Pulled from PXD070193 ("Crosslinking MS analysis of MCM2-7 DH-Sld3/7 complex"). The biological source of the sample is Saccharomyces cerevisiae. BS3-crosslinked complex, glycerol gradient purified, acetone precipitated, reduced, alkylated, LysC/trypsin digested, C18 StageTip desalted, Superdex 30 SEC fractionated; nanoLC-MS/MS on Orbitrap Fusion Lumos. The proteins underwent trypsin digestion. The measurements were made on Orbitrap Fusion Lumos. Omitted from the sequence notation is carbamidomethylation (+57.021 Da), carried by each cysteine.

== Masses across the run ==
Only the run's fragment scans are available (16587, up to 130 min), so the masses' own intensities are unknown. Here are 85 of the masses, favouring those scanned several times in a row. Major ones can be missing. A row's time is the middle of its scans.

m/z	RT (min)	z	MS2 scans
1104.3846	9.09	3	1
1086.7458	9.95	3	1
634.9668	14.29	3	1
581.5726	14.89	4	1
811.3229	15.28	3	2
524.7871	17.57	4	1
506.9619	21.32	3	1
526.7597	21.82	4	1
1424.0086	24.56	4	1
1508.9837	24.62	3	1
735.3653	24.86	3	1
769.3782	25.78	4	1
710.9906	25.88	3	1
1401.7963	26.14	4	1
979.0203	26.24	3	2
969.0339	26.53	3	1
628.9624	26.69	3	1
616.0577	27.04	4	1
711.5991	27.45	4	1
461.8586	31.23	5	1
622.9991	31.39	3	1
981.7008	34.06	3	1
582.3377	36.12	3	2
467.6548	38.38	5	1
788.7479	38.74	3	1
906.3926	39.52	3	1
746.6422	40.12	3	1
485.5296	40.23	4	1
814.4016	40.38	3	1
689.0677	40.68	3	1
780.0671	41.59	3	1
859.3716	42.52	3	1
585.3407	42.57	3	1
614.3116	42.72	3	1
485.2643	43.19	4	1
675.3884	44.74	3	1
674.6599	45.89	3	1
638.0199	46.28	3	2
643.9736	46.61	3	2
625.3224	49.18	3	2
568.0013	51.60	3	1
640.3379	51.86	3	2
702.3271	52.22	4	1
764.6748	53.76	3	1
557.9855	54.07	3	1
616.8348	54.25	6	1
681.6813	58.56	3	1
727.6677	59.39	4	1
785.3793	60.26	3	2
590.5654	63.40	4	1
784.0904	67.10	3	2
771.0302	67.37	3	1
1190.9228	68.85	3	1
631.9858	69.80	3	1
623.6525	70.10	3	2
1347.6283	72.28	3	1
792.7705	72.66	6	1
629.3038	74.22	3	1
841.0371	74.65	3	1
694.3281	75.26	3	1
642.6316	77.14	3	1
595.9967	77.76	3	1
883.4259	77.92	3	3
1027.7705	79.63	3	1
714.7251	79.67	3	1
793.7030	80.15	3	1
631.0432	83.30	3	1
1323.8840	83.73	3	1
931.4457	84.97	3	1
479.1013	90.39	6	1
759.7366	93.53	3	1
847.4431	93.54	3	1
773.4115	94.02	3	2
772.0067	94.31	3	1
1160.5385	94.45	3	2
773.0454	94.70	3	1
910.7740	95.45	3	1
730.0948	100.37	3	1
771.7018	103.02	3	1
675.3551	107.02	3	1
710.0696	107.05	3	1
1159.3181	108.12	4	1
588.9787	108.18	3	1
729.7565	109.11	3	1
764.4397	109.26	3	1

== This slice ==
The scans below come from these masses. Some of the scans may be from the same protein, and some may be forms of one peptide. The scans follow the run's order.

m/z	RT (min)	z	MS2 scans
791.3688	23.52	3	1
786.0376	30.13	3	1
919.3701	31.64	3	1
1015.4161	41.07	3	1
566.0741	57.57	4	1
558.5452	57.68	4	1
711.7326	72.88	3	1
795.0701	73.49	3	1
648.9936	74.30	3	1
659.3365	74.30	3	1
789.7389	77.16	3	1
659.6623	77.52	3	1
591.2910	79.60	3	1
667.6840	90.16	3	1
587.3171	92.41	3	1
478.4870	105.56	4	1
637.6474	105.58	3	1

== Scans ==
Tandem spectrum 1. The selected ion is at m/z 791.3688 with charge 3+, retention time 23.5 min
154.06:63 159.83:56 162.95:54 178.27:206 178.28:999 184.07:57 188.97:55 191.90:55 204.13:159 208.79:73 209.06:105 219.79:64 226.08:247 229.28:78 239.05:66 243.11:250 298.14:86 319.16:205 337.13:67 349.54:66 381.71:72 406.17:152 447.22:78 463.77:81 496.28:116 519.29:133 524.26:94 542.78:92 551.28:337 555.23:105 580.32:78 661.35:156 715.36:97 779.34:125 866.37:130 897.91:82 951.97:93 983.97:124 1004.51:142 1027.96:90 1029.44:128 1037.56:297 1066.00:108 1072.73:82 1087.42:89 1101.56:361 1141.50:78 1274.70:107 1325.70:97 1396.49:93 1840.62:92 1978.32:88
Labelled peaks: 1101.56 -> y10; 551.28 -> y10++; 1037.56 -> y10-CH4SO; 243.11 -> b2; 226.08 -> b2-NH3; 319.16 -> y3; 204.13 -> y2; 661.35 -> y6; 406.17 -> b3; 1004.51 -> y9; 519.29 -> y10-CH4SO++; 983.97 -> y18++; 951.97 -> y18-CH4SO++; 447.22 -> y4
Hits:
* NQYSPNSHNQTPPM(ox)VTIQN(deam)GK (0.85)
Protein: Cell division control protein 7 (CDC7, P06243)

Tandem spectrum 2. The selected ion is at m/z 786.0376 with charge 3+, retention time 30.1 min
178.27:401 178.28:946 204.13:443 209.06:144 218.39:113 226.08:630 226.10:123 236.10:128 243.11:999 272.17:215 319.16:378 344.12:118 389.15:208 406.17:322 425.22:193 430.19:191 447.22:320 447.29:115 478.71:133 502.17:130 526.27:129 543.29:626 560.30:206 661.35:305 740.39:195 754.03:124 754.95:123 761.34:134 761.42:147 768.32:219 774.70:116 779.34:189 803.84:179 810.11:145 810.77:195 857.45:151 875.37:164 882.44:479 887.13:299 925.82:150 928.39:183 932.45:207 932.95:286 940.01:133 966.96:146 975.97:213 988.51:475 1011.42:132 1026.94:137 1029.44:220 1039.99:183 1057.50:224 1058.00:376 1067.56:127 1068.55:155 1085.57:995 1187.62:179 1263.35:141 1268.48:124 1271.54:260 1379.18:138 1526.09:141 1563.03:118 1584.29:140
Against scan 1, the neutral mass is about 15.99 Da lighter. Recurring here: scan 1's b2, b3, y2, y3, y4 and y6. Shifted by that mass, divided by the ion's charge: that scan's y9 to 988.51, y10 to 1085.57, y10++ to 543.29, y18++ to 975.97.
Labelled peaks: 243.11 -> b2; 1085.57 -> y10; 226.08 -> b2-NH3; 543.29 -> y10++; 988.51 -> y9; 204.13 -> y2; 319.16 -> y3; 1058.00 -> y19++ isotope; 406.17 -> b3; 447.22 -> y4; 661.35 -> y6; 932.95 -> y17++ isotope; 1271.54 -> b11; 1057.50 -> y19++; 975.97 -> y18++; 389.15 -> b3-NH3; 932.45 -> y17++; 560.30 -> y5; 425.22 -> internal PPMV; 430.19 -> y4-NH3; 928.39 -> b8; 1068.55 -> y10-H2O isotope; 966.96 -> y18-H2O++; 526.27 -> internal PPMVT; 1067.56 -> y10-H2O
Hits:
* NQYSPNSHNQTPPMVTIQN(deam)GK (0.99)
Protein: Cell division control protein 7 (CDC7, P06243)

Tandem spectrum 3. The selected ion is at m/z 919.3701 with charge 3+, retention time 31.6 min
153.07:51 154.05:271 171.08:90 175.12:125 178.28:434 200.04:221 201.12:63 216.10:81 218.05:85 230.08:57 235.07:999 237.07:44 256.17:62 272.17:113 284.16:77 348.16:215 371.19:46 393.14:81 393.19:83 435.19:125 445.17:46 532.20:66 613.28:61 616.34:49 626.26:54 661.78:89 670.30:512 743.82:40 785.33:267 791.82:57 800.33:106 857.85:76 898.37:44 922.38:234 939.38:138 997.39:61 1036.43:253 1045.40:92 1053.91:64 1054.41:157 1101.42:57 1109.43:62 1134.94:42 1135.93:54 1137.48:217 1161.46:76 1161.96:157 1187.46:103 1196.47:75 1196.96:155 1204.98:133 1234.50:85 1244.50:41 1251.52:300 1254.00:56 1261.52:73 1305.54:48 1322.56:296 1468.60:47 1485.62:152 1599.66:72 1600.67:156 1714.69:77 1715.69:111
Labelled peaks: 235.07 -> b2; 670.30 -> y6; 1251.52 -> y11; 1322.56 -> y12; 785.33 -> y7; 1036.43 -> y9; 922.38 -> y8; 1137.48 -> y10; 348.16 -> b3; 1054.41 -> y18++ isotope; 1161.96 -> y20++ isotope; 1196.96 -> y21-NH3++ isotope; 1485.62 -> y13; 939.38 -> y16++; 1204.98 -> y21++; 435.19 -> b4; 175.12 -> y1; 1715.69 -> y15 isotope; 800.33 -> y14++; 1045.40 -> y18-NH3++; 171.08 -> b2-CH4SO; 661.78 -> y12++; 1234.50 -> y11-NH3; 393.19 -> y3; 393.14 -> internal NDY; 216.10 -> internal SQ; 1714.69 -> y15; 284.16 -> b3-CH4SO; 857.85 -> y15++; 1161.46 -> y20++; 1196.47 -> y21-NH3++; 1261.52 -> y22++; 1599.66 -> y14; 1053.91 -> y18++; 201.12 -> internal IS; 1109.43 -> y19-NH3++; 613.28 -> y5; 791.82 -> y14-NH3++; 230.08 -> internal ND; 626.26 -> y11++; 1305.54 -> y12-NH3; 1468.60 -> y13-NH3; 371.19 -> b4-CH4SO; 445.17 -> internal SQND
Hits:
* SM(ox)ISSQNDYDNYANTNHDGGYSMR (0.99)
Protein: Cell division control protein 7 (CDC7, P06243)

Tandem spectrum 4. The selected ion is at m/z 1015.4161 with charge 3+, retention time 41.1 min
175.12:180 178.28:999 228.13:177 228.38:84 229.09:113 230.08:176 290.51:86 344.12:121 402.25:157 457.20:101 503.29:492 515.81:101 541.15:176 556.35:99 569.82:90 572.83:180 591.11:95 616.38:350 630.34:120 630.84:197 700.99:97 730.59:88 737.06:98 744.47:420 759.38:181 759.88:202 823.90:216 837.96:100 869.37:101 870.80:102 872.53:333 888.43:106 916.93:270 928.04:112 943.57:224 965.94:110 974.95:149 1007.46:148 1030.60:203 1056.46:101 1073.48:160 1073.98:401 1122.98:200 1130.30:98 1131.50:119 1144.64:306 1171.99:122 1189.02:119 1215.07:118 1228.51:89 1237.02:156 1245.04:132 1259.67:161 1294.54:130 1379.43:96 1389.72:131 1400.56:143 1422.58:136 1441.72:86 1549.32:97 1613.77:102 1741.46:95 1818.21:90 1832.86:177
Labelled peaks: 503.29 -> y4; 744.47 -> y6; 1073.98 -> y19-H3PO4++ isotope; 616.38 -> y5; 872.53 -> y7; 1144.64 -> y10; 916.93 -> y16++; 943.57 -> y8; 823.90 -> y14++; 1030.60 -> y9; 759.88 -> y13++ isotope; 630.84 -> y11++ isotope; 759.38 -> y13++; 175.12 -> y1; 572.83 -> y10++; 1832.86 -> y16; 228.13 -> b2; 230.08 -> internal ND; 1259.67 -> y11; 1073.48 -> y19-H3PO4++; 402.25 -> y3; 1245.04 -> y22-H3PO4++; 344.12 -> internal NND; 630.34 -> y11++; 229.09 -> internal NN; 965.94 -> y17-NH3++; 888.43 -> y15++; 457.20 -> b4; 515.81 -> y9++; 1379.43 -> b12-H2O
Hits:
* INNDNNDDT(ph)DGEEEEDNSAQKLTNLR isolated at M+1 (0.90)
* INNDN(deam)NDDT(ph)DGEEEEDNSAQKLTNLR (0.05)
Protein: Cell division control protein 45 (CDC45, Q08032)

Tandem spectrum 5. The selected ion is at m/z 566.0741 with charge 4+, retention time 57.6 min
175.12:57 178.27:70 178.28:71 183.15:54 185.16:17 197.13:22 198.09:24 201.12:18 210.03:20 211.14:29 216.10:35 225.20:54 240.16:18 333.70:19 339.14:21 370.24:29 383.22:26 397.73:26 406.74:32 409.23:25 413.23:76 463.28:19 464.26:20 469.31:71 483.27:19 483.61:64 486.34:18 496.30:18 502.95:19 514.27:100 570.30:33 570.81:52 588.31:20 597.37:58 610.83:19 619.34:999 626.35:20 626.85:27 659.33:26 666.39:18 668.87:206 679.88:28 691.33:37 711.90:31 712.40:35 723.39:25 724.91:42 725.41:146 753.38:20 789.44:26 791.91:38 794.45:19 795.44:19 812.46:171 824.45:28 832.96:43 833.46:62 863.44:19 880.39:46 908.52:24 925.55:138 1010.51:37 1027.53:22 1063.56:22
Labelled peaks: 619.34 -> y10++; 668.87 -> y11++; 812.46 -> b7; 725.41 -> y12++; 925.55 -> b8; 514.27 -> y8++; 413.23 -> y10+++; 469.31 -> b4; 833.46 -> y14++ isotope; 597.37 -> b5; 175.12 -> y1; 183.15 -> internal PI-CO; 570.81 -> y9++; 832.96 -> y14++; 1010.51 -> y8-NH3; 216.10 -> internal QS; 406.74 -> b7++; 370.24 -> b3; 211.14 -> internal PI; 824.45 -> y14-NH3++; 397.73 -> b7-H2O++; 789.44 -> y13++; 908.52 -> b8-NH3; 198.09 -> internal QS-H2O; 197.13 -> internal VP; 1027.53 -> y8; 463.28 -> b8++; 610.83 -> y10-NH3++; 794.45 -> b7-H2O; 795.44 -> b7-NH3; 863.44 -> y7-NH3; 333.70 -> b6-H2O++; 666.39 -> b6-H2O
Hits:
* KQLVQSQIVPIFGYSELRR (0.99)
Protein: Cell division control protein 45 (CDC45, Q08032)

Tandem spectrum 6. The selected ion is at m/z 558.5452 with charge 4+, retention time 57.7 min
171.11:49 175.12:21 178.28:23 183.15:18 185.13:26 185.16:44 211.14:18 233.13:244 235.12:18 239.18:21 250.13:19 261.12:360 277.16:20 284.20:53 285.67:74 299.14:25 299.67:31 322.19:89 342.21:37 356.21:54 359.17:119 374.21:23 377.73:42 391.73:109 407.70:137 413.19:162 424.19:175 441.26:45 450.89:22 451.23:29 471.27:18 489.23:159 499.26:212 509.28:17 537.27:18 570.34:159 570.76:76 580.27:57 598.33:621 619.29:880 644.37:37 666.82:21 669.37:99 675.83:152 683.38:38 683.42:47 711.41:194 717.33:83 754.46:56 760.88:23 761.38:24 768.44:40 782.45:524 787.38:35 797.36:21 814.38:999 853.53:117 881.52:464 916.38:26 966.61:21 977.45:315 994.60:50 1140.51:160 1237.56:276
Labelled peaks: 814.38 -> y6; 619.29 -> y9++; 598.33 -> b5; 782.45 -> b7; 881.52 -> b8; 261.12 -> internal PY; 977.45 -> y7; 1237.56 -> y9; 233.13 -> internal PY-CO; 499.26 -> b4; 711.41 -> b6; 424.19 -> internal PYY; 413.19 -> y9+++; 1140.51 -> y8; 489.23 -> y7++; 570.34 -> a5; 675.83 -> y10++; 407.70 -> y6++; 359.17 -> y5++; 853.53 -> a8; 391.73 -> b7++; 322.19 -> y2; 717.33 -> y5; 570.76 -> y8++; 580.27 -> y4; 754.46 -> a7; 356.21 -> b6++; 284.20 -> internal VIA; 994.60 -> b9; 171.11 -> internal AV; 683.42 -> a6; 441.26 -> b8++; 299.67 -> b5++; 451.23 -> y3; 185.13 -> internal IA; 761.38 -> y12++ isotope; 374.21 -> internal LPY; 760.88 -> y12++; 450.89 -> y10+++; 797.36 -> y6-NH3; 966.61 -> a9; 175.12 -> y1; 666.82 -> y10-H2O++; 250.13 -> b4++; 537.27 -> internal LPYY; 211.14 -> internal LP; 183.15 -> internal LP-CO; 471.27 -> a4; 235.12 -> internal PH
Hits:
* VRDQVIAVLPYYPHEEFR (0.99)
Protein: Cell division control protein 7 (CDC7, P06243)

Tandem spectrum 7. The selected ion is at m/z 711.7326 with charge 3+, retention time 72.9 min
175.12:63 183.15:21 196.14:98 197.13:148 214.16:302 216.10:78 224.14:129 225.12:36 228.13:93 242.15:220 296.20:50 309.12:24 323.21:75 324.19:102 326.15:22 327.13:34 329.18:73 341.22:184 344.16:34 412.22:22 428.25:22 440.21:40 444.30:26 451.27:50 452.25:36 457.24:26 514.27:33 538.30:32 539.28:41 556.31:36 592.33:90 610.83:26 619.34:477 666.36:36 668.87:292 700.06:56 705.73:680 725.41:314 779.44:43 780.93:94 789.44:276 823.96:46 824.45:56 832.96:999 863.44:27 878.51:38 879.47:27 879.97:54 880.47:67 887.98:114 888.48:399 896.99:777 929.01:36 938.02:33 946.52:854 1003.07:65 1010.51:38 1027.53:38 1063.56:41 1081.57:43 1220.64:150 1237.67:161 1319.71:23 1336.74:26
Compared with scan 5, this peptide measures about 128.09 Da lighter. Recurring here: scan 5's y1, y8, y8++, y10++, y11++, y12++, y13++ and y14++. Shifted by that mass: that scan's b3 to 242.15 (b2 here), b4 to 341.22 (b3 here).
Labelled peaks: 832.96 -> y14++; 946.52 -> y16++; 896.99 -> y15++; 705.73 -> prec-H2O+++; 619.34 -> y10++; 888.48 -> y15-NH3++; 725.41 -> y12++; 214.16 -> a2; 668.87 -> y11++; 789.44 -> y13++; 242.15 -> b2; 341.22 -> b3; 1237.67 -> y10; 1220.64 -> y10-NH3; 197.13 -> internal VP; 224.14 -> b2-H2O; 887.98 -> y15-H2O++; 324.19 -> b3-NH3; 780.93 -> y13-NH3++; 228.13 -> internal VQ; 216.10 -> internal QS; 323.21 -> b3-H2O; 329.18 -> internal SQI; 880.47 -> y7; 1003.07 -> y17++; 175.12 -> y1; 824.45 -> y14-NH3++; 451.27 -> b4-H2O; 823.96 -> y14-H2O++; 779.44 -> b7-H2O; 539.28 -> b5-NH3; 1027.53 -> y8; 1010.51 -> y8-NH3; 878.51 -> b8-H2O; 452.25 -> b4-NH3; 666.36 -> b6-H2O; 225.12 -> b2-NH3; 556.31 -> b5; 344.16 -> internal QSQ; 514.27 -> y8++; 938.02 -> y16-NH3++; 538.30 -> b5-H2O; 863.44 -> y7-NH3; 457.24 -> internal QSQI; 610.83 -> y10-NH3++; 444.30 -> y3; 1336.74 -> y11; 1319.71 -> y11-NH3; 428.25 -> internal LVQS; 412.22 -> y6++; 326.15 -> internal QSQ-H2O
Hits:
* QLVQSQIVPIFGYSELRR (0.99)
Protein: Cell division control protein 45 (CDC45, Q08032)

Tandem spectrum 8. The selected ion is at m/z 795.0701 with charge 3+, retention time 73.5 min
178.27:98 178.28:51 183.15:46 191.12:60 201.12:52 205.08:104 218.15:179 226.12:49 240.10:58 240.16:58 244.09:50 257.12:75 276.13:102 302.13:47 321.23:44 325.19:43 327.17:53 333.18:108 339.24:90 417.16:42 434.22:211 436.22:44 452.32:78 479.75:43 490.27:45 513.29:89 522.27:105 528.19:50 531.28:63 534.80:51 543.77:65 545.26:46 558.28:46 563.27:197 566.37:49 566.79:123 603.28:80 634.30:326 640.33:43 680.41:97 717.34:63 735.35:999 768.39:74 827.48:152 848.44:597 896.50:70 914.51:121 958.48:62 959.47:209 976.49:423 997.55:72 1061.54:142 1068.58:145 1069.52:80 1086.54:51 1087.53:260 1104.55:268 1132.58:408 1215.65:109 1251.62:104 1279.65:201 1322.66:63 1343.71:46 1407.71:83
Labelled peaks: 735.35 -> y7; 848.44 -> y8; 976.49 -> y9; 1132.58 -> b10; 634.30 -> y6; 1104.55 -> y10; 1087.53 -> y10-NH3; 434.22 -> y4; 959.47 -> y9-NH3; 1279.65 -> b11; 563.27 -> y5; 218.15 -> y2; 827.48 -> b7; 1068.58 -> b10-CH4SO; 1061.54 -> b9; 566.79 -> b10++; 914.51 -> b8; 1215.65 -> b11-CH4SO; 333.18 -> y3; 522.27 -> b9-H2O++; 1251.62 -> y11; 276.13 -> internal FQ; 680.41 -> b6; 339.24 -> b3; 1407.71 -> b12; 452.32 -> b4; 257.12 -> internal QQ; 768.39 -> b13++; 997.55 -> b9-CH4SO; 896.50 -> b8-H2O; 543.77 -> y10-H2O++; 531.28 -> b9++; 1322.66 -> y12; 717.34 -> y7-H2O; 958.48 -> y9-H2O; 201.12 -> y2-NH3; 1086.54 -> y10-H2O; 566.37 -> b5; 302.13 -> internal TAE; 558.28 -> b10-NH3++; 1343.71 -> b12-CH4SO; 545.26 -> y5-H2O; 321.23 -> b3-H2O; 640.33 -> b11++; 479.75 -> y9-H2O++; 417.16 -> internal AETD
Hits:
* KPILNNFSM(ox)AFQQITAETDAK (0.99)
Protein: Cell division control protein 45 (CDC45, Q08032)

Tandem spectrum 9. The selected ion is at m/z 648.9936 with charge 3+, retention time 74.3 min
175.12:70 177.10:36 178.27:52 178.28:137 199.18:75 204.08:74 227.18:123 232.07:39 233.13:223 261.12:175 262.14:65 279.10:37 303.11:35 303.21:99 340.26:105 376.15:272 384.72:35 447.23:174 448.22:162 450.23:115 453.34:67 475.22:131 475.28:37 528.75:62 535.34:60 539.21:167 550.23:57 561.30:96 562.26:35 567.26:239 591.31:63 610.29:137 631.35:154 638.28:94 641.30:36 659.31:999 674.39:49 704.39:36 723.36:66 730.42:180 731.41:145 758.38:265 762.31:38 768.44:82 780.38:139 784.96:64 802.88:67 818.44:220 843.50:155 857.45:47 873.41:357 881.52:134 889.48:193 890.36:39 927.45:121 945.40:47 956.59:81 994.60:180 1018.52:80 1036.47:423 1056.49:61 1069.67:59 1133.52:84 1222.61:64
Labelled peaks: 818.44 -> y7; 889.48 -> y8; 448.22 -> y3; 731.41 -> y6; 780.38 -> b8; 927.45 -> b9; 561.30 -> y4; 1018.52 -> y9; 204.08 -> a2; 723.36 -> b7; 262.14 -> y2; 1222.61 -> y11; 528.75 -> b10++; 1056.49 -> b10; 674.39 -> y5; 857.45 -> y16++; 232.07 -> b2; 303.11 -> b3
Hits:
* CAALHGLGFEASGLIWDK (0.99)
Protein: Cell division control protein 7 (CDC7, P06243)

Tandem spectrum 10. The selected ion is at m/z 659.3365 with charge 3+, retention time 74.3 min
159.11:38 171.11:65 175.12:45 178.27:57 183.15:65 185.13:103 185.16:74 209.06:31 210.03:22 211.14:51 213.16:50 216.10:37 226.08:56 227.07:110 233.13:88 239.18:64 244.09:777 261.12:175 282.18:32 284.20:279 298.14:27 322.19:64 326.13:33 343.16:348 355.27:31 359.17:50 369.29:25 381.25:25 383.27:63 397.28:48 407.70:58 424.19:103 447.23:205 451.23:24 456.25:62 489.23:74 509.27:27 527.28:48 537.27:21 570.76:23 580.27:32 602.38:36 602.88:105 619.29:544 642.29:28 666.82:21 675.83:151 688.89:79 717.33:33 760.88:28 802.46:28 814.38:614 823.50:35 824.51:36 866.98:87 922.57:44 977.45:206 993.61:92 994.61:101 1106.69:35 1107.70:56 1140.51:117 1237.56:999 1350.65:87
Compared with scan 6, the neutral mass is about 255.16 Da lighter. The peaks in common include that scan's y7, y7++, y8, y8++, y9, y9++, y10++ and y12++. Moved by the same mass: that scan's b4 to 244.09 (b2 here), b5 to 343.16 (b3 here), b6 to 456.25 (b4 here), b7 to 527.28 (b5 here).
Labelled peaks: 1237.56 -> y9; 244.09 -> b2; 814.38 -> y6; 619.29 -> y9++; 343.16 -> b3; 284.20 -> internal VIA; 977.45 -> y7; 261.12 -> internal PY; 675.83 -> y10++; 1140.51 -> y8; 227.07 -> b2-NH3; 424.19 -> internal PYY; 185.13 -> internal IA; 233.13 -> internal PY-CO; 1350.65 -> y10; 185.16 -> internal VI-CO; 489.23 -> y7++; 183.15 -> internal LP-CO; 171.11 -> internal AV; 322.19 -> y2; 383.27 -> internal VIAV; 456.25 -> b4; 407.70 -> y6++; 226.08 -> b2-H2O; 211.14 -> internal LP; 359.17 -> y5++; 213.16 -> internal VI; 397.28 -> internal IAVL; 527.28 -> b5; 175.12 -> y1; 216.10 -> a2; 717.33 -> y5; 326.13 -> b3-NH3; 580.27 -> y4; 760.88 -> y12++; 509.27 -> b5-H2O; 381.25 -> internal AVLP; 451.23 -> y3; 570.76 -> y8++; 537.27 -> internal LPYY; 666.82 -> y10-H2O++
Hits:
* DQVIAVLPYYPHEEFR (0.99)
Protein: Cell division control protein 7 (CDC7, P06243)

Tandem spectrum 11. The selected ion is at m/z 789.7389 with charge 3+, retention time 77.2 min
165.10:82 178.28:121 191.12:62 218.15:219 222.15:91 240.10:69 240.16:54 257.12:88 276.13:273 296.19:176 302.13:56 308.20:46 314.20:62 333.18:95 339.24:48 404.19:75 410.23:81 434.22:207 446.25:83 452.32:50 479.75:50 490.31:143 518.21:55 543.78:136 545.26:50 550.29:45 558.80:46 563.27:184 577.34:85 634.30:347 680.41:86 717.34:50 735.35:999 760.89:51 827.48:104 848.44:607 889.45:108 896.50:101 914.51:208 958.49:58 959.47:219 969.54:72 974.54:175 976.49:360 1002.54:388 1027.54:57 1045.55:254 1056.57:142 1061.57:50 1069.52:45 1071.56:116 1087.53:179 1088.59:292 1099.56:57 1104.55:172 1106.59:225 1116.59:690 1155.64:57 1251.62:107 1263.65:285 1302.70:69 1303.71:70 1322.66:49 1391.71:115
Compared with scan 8, the neutral mass is about 15.99 Da lighter. Recurring here: scan 8's y5, y6, y7, y8, y9, y10, y11 and y12. Moved by the same mass, divided by the ion's charge: that scan's b9 to 1045.55, b10 to 1116.59, b10++ to 558.80, b11 to 1263.65, b12 to 1391.71.
Labelled peaks: 735.35 -> y7; 1116.59 -> b10; 848.44 -> y8; 976.49 -> y9; 634.30 -> y6; 1088.59 -> a10; 1263.65 -> b11; 276.13 -> internal FQ; 1045.55 -> b9; 218.15 -> y2; 959.47 -> y9-NH3; 914.51 -> b8; 434.22 -> y4; 563.27 -> y5; 1087.53 -> y10-NH3; 1104.55 -> y10; 543.78 -> y10-H2O++; 1391.71 -> b12; 1251.62 -> y11; 827.48 -> b7; 896.50 -> b8-H2O; 333.18 -> y3; 257.12 -> internal QQ; 680.41 -> b6; 404.19 -> internal FQQ; 958.49 -> y9-H2O; 1099.56 -> b10-NH3; 1027.54 -> b9-H2O; 302.13 -> internal TAE; 452.32 -> b4; 717.34 -> y7-H2O; 479.75 -> y9-H2O++; 545.26 -> y5-H2O; 1322.66 -> y12; 339.24 -> b3; 558.80 -> b10++; 550.29 -> b10-NH3++
Hits:
* KPILNNFSMAFQQITAETDAK (0.99)
Protein: Cell division control protein 45 (CDC45, Q08032)

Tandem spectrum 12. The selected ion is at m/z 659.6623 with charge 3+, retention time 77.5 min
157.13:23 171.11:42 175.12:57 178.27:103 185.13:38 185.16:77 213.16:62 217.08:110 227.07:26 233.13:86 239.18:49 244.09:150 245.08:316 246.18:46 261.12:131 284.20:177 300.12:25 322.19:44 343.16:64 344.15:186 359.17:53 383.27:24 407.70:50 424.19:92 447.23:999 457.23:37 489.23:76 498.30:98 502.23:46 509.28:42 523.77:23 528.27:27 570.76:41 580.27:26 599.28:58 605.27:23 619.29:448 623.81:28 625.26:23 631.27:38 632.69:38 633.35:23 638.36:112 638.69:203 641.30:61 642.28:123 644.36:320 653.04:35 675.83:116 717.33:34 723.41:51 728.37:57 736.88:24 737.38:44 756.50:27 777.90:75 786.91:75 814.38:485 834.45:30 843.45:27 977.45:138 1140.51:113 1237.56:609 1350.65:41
Compared with scan 10, the neutral mass is about 0.98 Da heavier. The peaks in common include scan 10's y7, y7++, y8, y8++, y9, y9++, y10 and y10++. Shifted by that mass: scan 10's b2 to 245.08, b3 to 344.15, b4 to 457.23, b5 to 528.27.
Labelled peaks: 1237.56 -> y9; 814.38 -> y6; 619.29 -> y9++; 245.08 -> b2; 344.15 -> b3; 284.20 -> internal VIA; 977.45 -> y7; 261.12 -> internal PY; 675.83 -> y10++; 1140.51 -> y8; 217.08 -> a2; 424.19 -> internal PYY; 233.13 -> internal PY-CO; 185.16 -> internal VI-CO; 489.23 -> y7++; 213.16 -> internal VI; 175.12 -> y1; 359.17 -> y5++; 407.70 -> y6++; 322.19 -> y2; 171.11 -> internal AV; 1350.65 -> y10; 570.76 -> y8++; 185.13 -> internal IA; 457.23 -> b4; 717.33 -> y5; 528.27 -> b5; 227.07 -> b2-H2O; 580.27 -> y4; 383.27 -> internal VIAV; 157.13 -> internal IA-CO
Hits:
* DQ(deam)VIAVLPYYPHEEFR (0.95)
Protein: Cell division control protein 7 (CDC7, P06243)

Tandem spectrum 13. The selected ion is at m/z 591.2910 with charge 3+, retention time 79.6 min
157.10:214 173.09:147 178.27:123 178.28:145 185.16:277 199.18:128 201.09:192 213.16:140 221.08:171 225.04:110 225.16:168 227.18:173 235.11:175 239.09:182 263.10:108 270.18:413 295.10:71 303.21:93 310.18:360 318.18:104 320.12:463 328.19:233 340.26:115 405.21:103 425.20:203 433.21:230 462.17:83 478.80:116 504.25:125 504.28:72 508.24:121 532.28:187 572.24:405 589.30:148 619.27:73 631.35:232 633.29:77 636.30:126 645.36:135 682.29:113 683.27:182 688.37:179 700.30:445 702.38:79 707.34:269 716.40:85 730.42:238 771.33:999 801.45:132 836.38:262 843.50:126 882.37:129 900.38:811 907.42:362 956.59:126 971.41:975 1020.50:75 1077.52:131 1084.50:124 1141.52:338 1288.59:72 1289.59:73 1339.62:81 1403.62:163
Labelled peaks: 771.33 -> y6; 971.41 -> y8; 900.38 -> y7; 320.12 -> internal DFG; 700.30 -> y5; 270.18 -> b3; 572.24 -> y4; 907.42 -> y8-CH4SO; 310.18 -> y2; 1141.52 -> y10; 185.16 -> internal VL-CO; 707.34 -> y6-CH4SO; 836.38 -> y7-CH4SO; 328.19 -> internal LVD; 433.21 -> internal DFGL; 157.10 -> b2; 425.20 -> y3; 201.09 -> internal AE; 683.27 -> y5-NH3; 688.37 -> b7; 235.11 -> internal DF-CO; 1403.62 -> y12; 173.09 -> internal AE-CO; 213.16 -> internal VL; 801.45 -> b8; 1077.52 -> y10-CH4SO; 882.37 -> y7-H2O; 636.30 -> y5-CH4SO; 1084.50 -> y9; 508.24 -> y4-CH4SO; 682.29 -> y5-H2O; 263.10 -> internal DF; 318.18 -> internal FGL; 462.17 -> internal AQM(ox)D; 1339.62 -> y12-CH4SO; 1020.50 -> y9-CH4SO; 1289.59 -> y11 isotope; 1288.59 -> y11
Hits:
* GVLVDFGLAEAQM(ox)DYK (0.99)
Protein: Cell division control protein 7 (CDC7, P06243)

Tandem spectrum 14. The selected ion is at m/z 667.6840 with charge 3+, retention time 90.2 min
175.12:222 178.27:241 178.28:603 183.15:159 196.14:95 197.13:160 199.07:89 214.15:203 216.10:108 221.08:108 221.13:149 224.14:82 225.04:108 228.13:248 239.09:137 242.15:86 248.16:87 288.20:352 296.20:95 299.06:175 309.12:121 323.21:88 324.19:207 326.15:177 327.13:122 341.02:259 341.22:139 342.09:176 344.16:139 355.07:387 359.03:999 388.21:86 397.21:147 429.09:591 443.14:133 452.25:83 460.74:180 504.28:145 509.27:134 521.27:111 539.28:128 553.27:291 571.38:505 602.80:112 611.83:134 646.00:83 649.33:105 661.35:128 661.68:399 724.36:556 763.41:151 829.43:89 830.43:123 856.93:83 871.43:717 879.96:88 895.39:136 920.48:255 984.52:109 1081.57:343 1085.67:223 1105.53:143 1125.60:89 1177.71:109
Labelled peaks: -
Hits: unidentified

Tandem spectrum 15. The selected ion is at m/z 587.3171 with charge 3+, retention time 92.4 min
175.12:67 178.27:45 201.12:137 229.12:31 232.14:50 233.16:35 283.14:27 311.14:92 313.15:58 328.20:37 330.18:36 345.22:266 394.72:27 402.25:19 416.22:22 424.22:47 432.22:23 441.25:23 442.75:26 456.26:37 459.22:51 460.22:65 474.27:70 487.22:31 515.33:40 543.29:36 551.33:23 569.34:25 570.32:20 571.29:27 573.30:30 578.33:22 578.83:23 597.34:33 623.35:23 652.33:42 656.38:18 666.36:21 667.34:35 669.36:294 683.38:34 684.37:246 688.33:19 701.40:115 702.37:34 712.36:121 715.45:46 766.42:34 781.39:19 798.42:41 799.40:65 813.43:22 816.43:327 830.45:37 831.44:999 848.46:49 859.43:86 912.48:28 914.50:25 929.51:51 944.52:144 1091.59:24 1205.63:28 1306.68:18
Labelled peaks: 831.44 -> y7; 816.43 -> b7; 669.36 -> b6; 345.22 -> y3; 684.37 -> y6; 944.52 -> y8; 201.12 -> a2; 474.27 -> y4; 175.12 -> y1; 799.40 -> b7-NH3; 460.22 -> internal PTNF; 313.15 -> internal PTN; 929.51 -> b8; 232.14 -> y2; 652.33 -> b6-NH3; 798.42 -> b7-H2O; 328.20 -> y3-NH3; 456.26 -> y4-H2O; 667.34 -> y6-NH3; 702.37 -> y12++; 766.42 -> y13++; 229.12 -> b2; 487.22 -> internal FN(-nh3)LE; 573.30 -> internal PTNFL; 1205.63 -> y10; 912.48 -> b8-NH3; 569.34 -> y5-H2O; 1091.59 -> y9; 441.25 -> internal KPTN; 416.22 -> y7++; 813.43 -> y7-H2O; 666.36 -> y6-H2O; 570.32 -> y5-NH3; 1306.68 -> y11
Hits:
* DIKPTNFLFN(-nh3)LELGR (0.70)
Protein: Cell division control protein 7 (CDC7, P06243), if the peptide is right

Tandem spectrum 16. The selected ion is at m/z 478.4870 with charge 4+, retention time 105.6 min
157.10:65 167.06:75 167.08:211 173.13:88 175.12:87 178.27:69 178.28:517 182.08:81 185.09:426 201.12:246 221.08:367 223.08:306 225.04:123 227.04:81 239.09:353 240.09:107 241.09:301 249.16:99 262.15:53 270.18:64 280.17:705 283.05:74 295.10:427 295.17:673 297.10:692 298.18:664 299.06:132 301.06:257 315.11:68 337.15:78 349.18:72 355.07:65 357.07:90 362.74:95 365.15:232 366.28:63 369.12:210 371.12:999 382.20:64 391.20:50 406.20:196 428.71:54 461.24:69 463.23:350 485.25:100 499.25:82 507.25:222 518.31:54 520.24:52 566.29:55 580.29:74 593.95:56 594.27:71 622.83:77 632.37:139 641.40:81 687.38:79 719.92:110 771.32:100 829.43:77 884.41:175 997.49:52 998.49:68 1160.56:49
Labelled peaks: 507.25 -> y5; 406.20 -> y4; 884.41 -> b7; 771.32 -> b6; 249.16 -> a2; 175.12 -> y1; 349.18 -> y3; 262.15 -> y2; 997.49 -> b8; 391.20 -> b3; 1160.56 -> b9
Hits:
* IYNELNLLYIMTGSSR with an aluminium ion in place of three protons (+23.958 Da); the site is not settled (0.40)
Protein: Cell division control protein 7 (CDC7, P06243), if the peptide is right

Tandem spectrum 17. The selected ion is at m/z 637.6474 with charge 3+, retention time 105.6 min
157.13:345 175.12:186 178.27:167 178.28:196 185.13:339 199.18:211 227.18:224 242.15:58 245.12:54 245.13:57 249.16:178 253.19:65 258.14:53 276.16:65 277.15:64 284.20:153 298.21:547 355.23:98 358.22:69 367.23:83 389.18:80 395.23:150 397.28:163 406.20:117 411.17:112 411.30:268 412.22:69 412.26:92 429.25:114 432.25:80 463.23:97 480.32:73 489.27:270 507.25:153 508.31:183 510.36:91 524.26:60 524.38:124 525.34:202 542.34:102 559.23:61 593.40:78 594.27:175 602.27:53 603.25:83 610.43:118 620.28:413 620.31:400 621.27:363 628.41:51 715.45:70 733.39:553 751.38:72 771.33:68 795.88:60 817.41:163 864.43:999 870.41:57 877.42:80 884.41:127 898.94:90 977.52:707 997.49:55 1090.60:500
Labelled peaks: 620.28 -> y6-H2O; 621.27 -> y6-NH3; 175.12 -> y1; 249.16 -> a2; 507.25 -> y5; 884.41 -> b7; 406.20 -> y4; 389.18 -> y4-NH3; 751.38 -> y7; 771.33 -> b6; 277.15 -> b2; 997.49 -> b8; 245.12 -> y2-NH3
Hits:
* IYNELNLLYIMTGSSR plus an aluminium ion in place of three protons (+23.958 Da), site not determined (0.90)
Protein: Cell division control protein 7 (CDC7, P06243)

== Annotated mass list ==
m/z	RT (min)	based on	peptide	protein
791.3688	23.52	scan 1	NQYSPNSHNQTPPM(ox)VTIQN(deam)GK	CDC7
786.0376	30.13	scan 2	NQYSPNSHNQTPPMVTIQN(deam)GK	CDC7
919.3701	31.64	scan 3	SM(ox)ISSQNDYDNYANTNHDGGYSMR	CDC7
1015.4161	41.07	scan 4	INNDNNDDT(ph)DGEEEEDNSAQKLTNLR isolated at M+1	CDC45
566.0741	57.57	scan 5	KQLVQSQIVPIFGYSELRR	CDC45
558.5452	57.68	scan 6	VRDQVIAVLPYYPHEEFR	CDC7
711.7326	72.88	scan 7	QLVQSQIVPIFGYSELRR	CDC45
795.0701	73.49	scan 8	KPILNNFSM(ox)AFQQITAETDAK	CDC45
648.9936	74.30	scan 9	CAALHGLGFEASGLIWDK	CDC7
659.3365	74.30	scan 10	DQVIAVLPYYPHEEFR	CDC7
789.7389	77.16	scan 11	KPILNNFSMAFQQITAETDAK	CDC45
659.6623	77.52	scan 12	DQ(deam)VIAVLPYYPHEEFR	CDC7
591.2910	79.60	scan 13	GVLVDFGLAEAQM(ox)DYK	CDC7
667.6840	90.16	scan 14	unlabelled	-
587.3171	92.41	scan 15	DIKPTNFLFN(-nh3)LELGR (uncertain)	CDC7, if the peptide is right
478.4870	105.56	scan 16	IYNELNLLYIMTGSSR plus an aluminium ion in place of three protons (+23.958 Da), site not determined (only a guess)	CDC7, if the peptide is right
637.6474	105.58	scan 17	IYNELNLLYIMTGSSR plus an aluminium ion in place of three protons (+23.958 Da), site not determined	CDC7

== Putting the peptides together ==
- Scans 1, 2, 3, 6, 9, 10, 12, 13 and 17: 7 peptides of Cell division control protein 7 (CDC7, P06243). These scans cover residues 87-102, 112-129, 178-217, 229-249 and 344-361 of its 507 residues. Scans 15 and 16 may belong here too.
- Scans 4, 5, 7, 8 and 11: 4 peptides of Cell division control protein 45 (CDC45, Q08032). These scans cover residues 51-69, 445-470 and 599-619 of its 650 residues.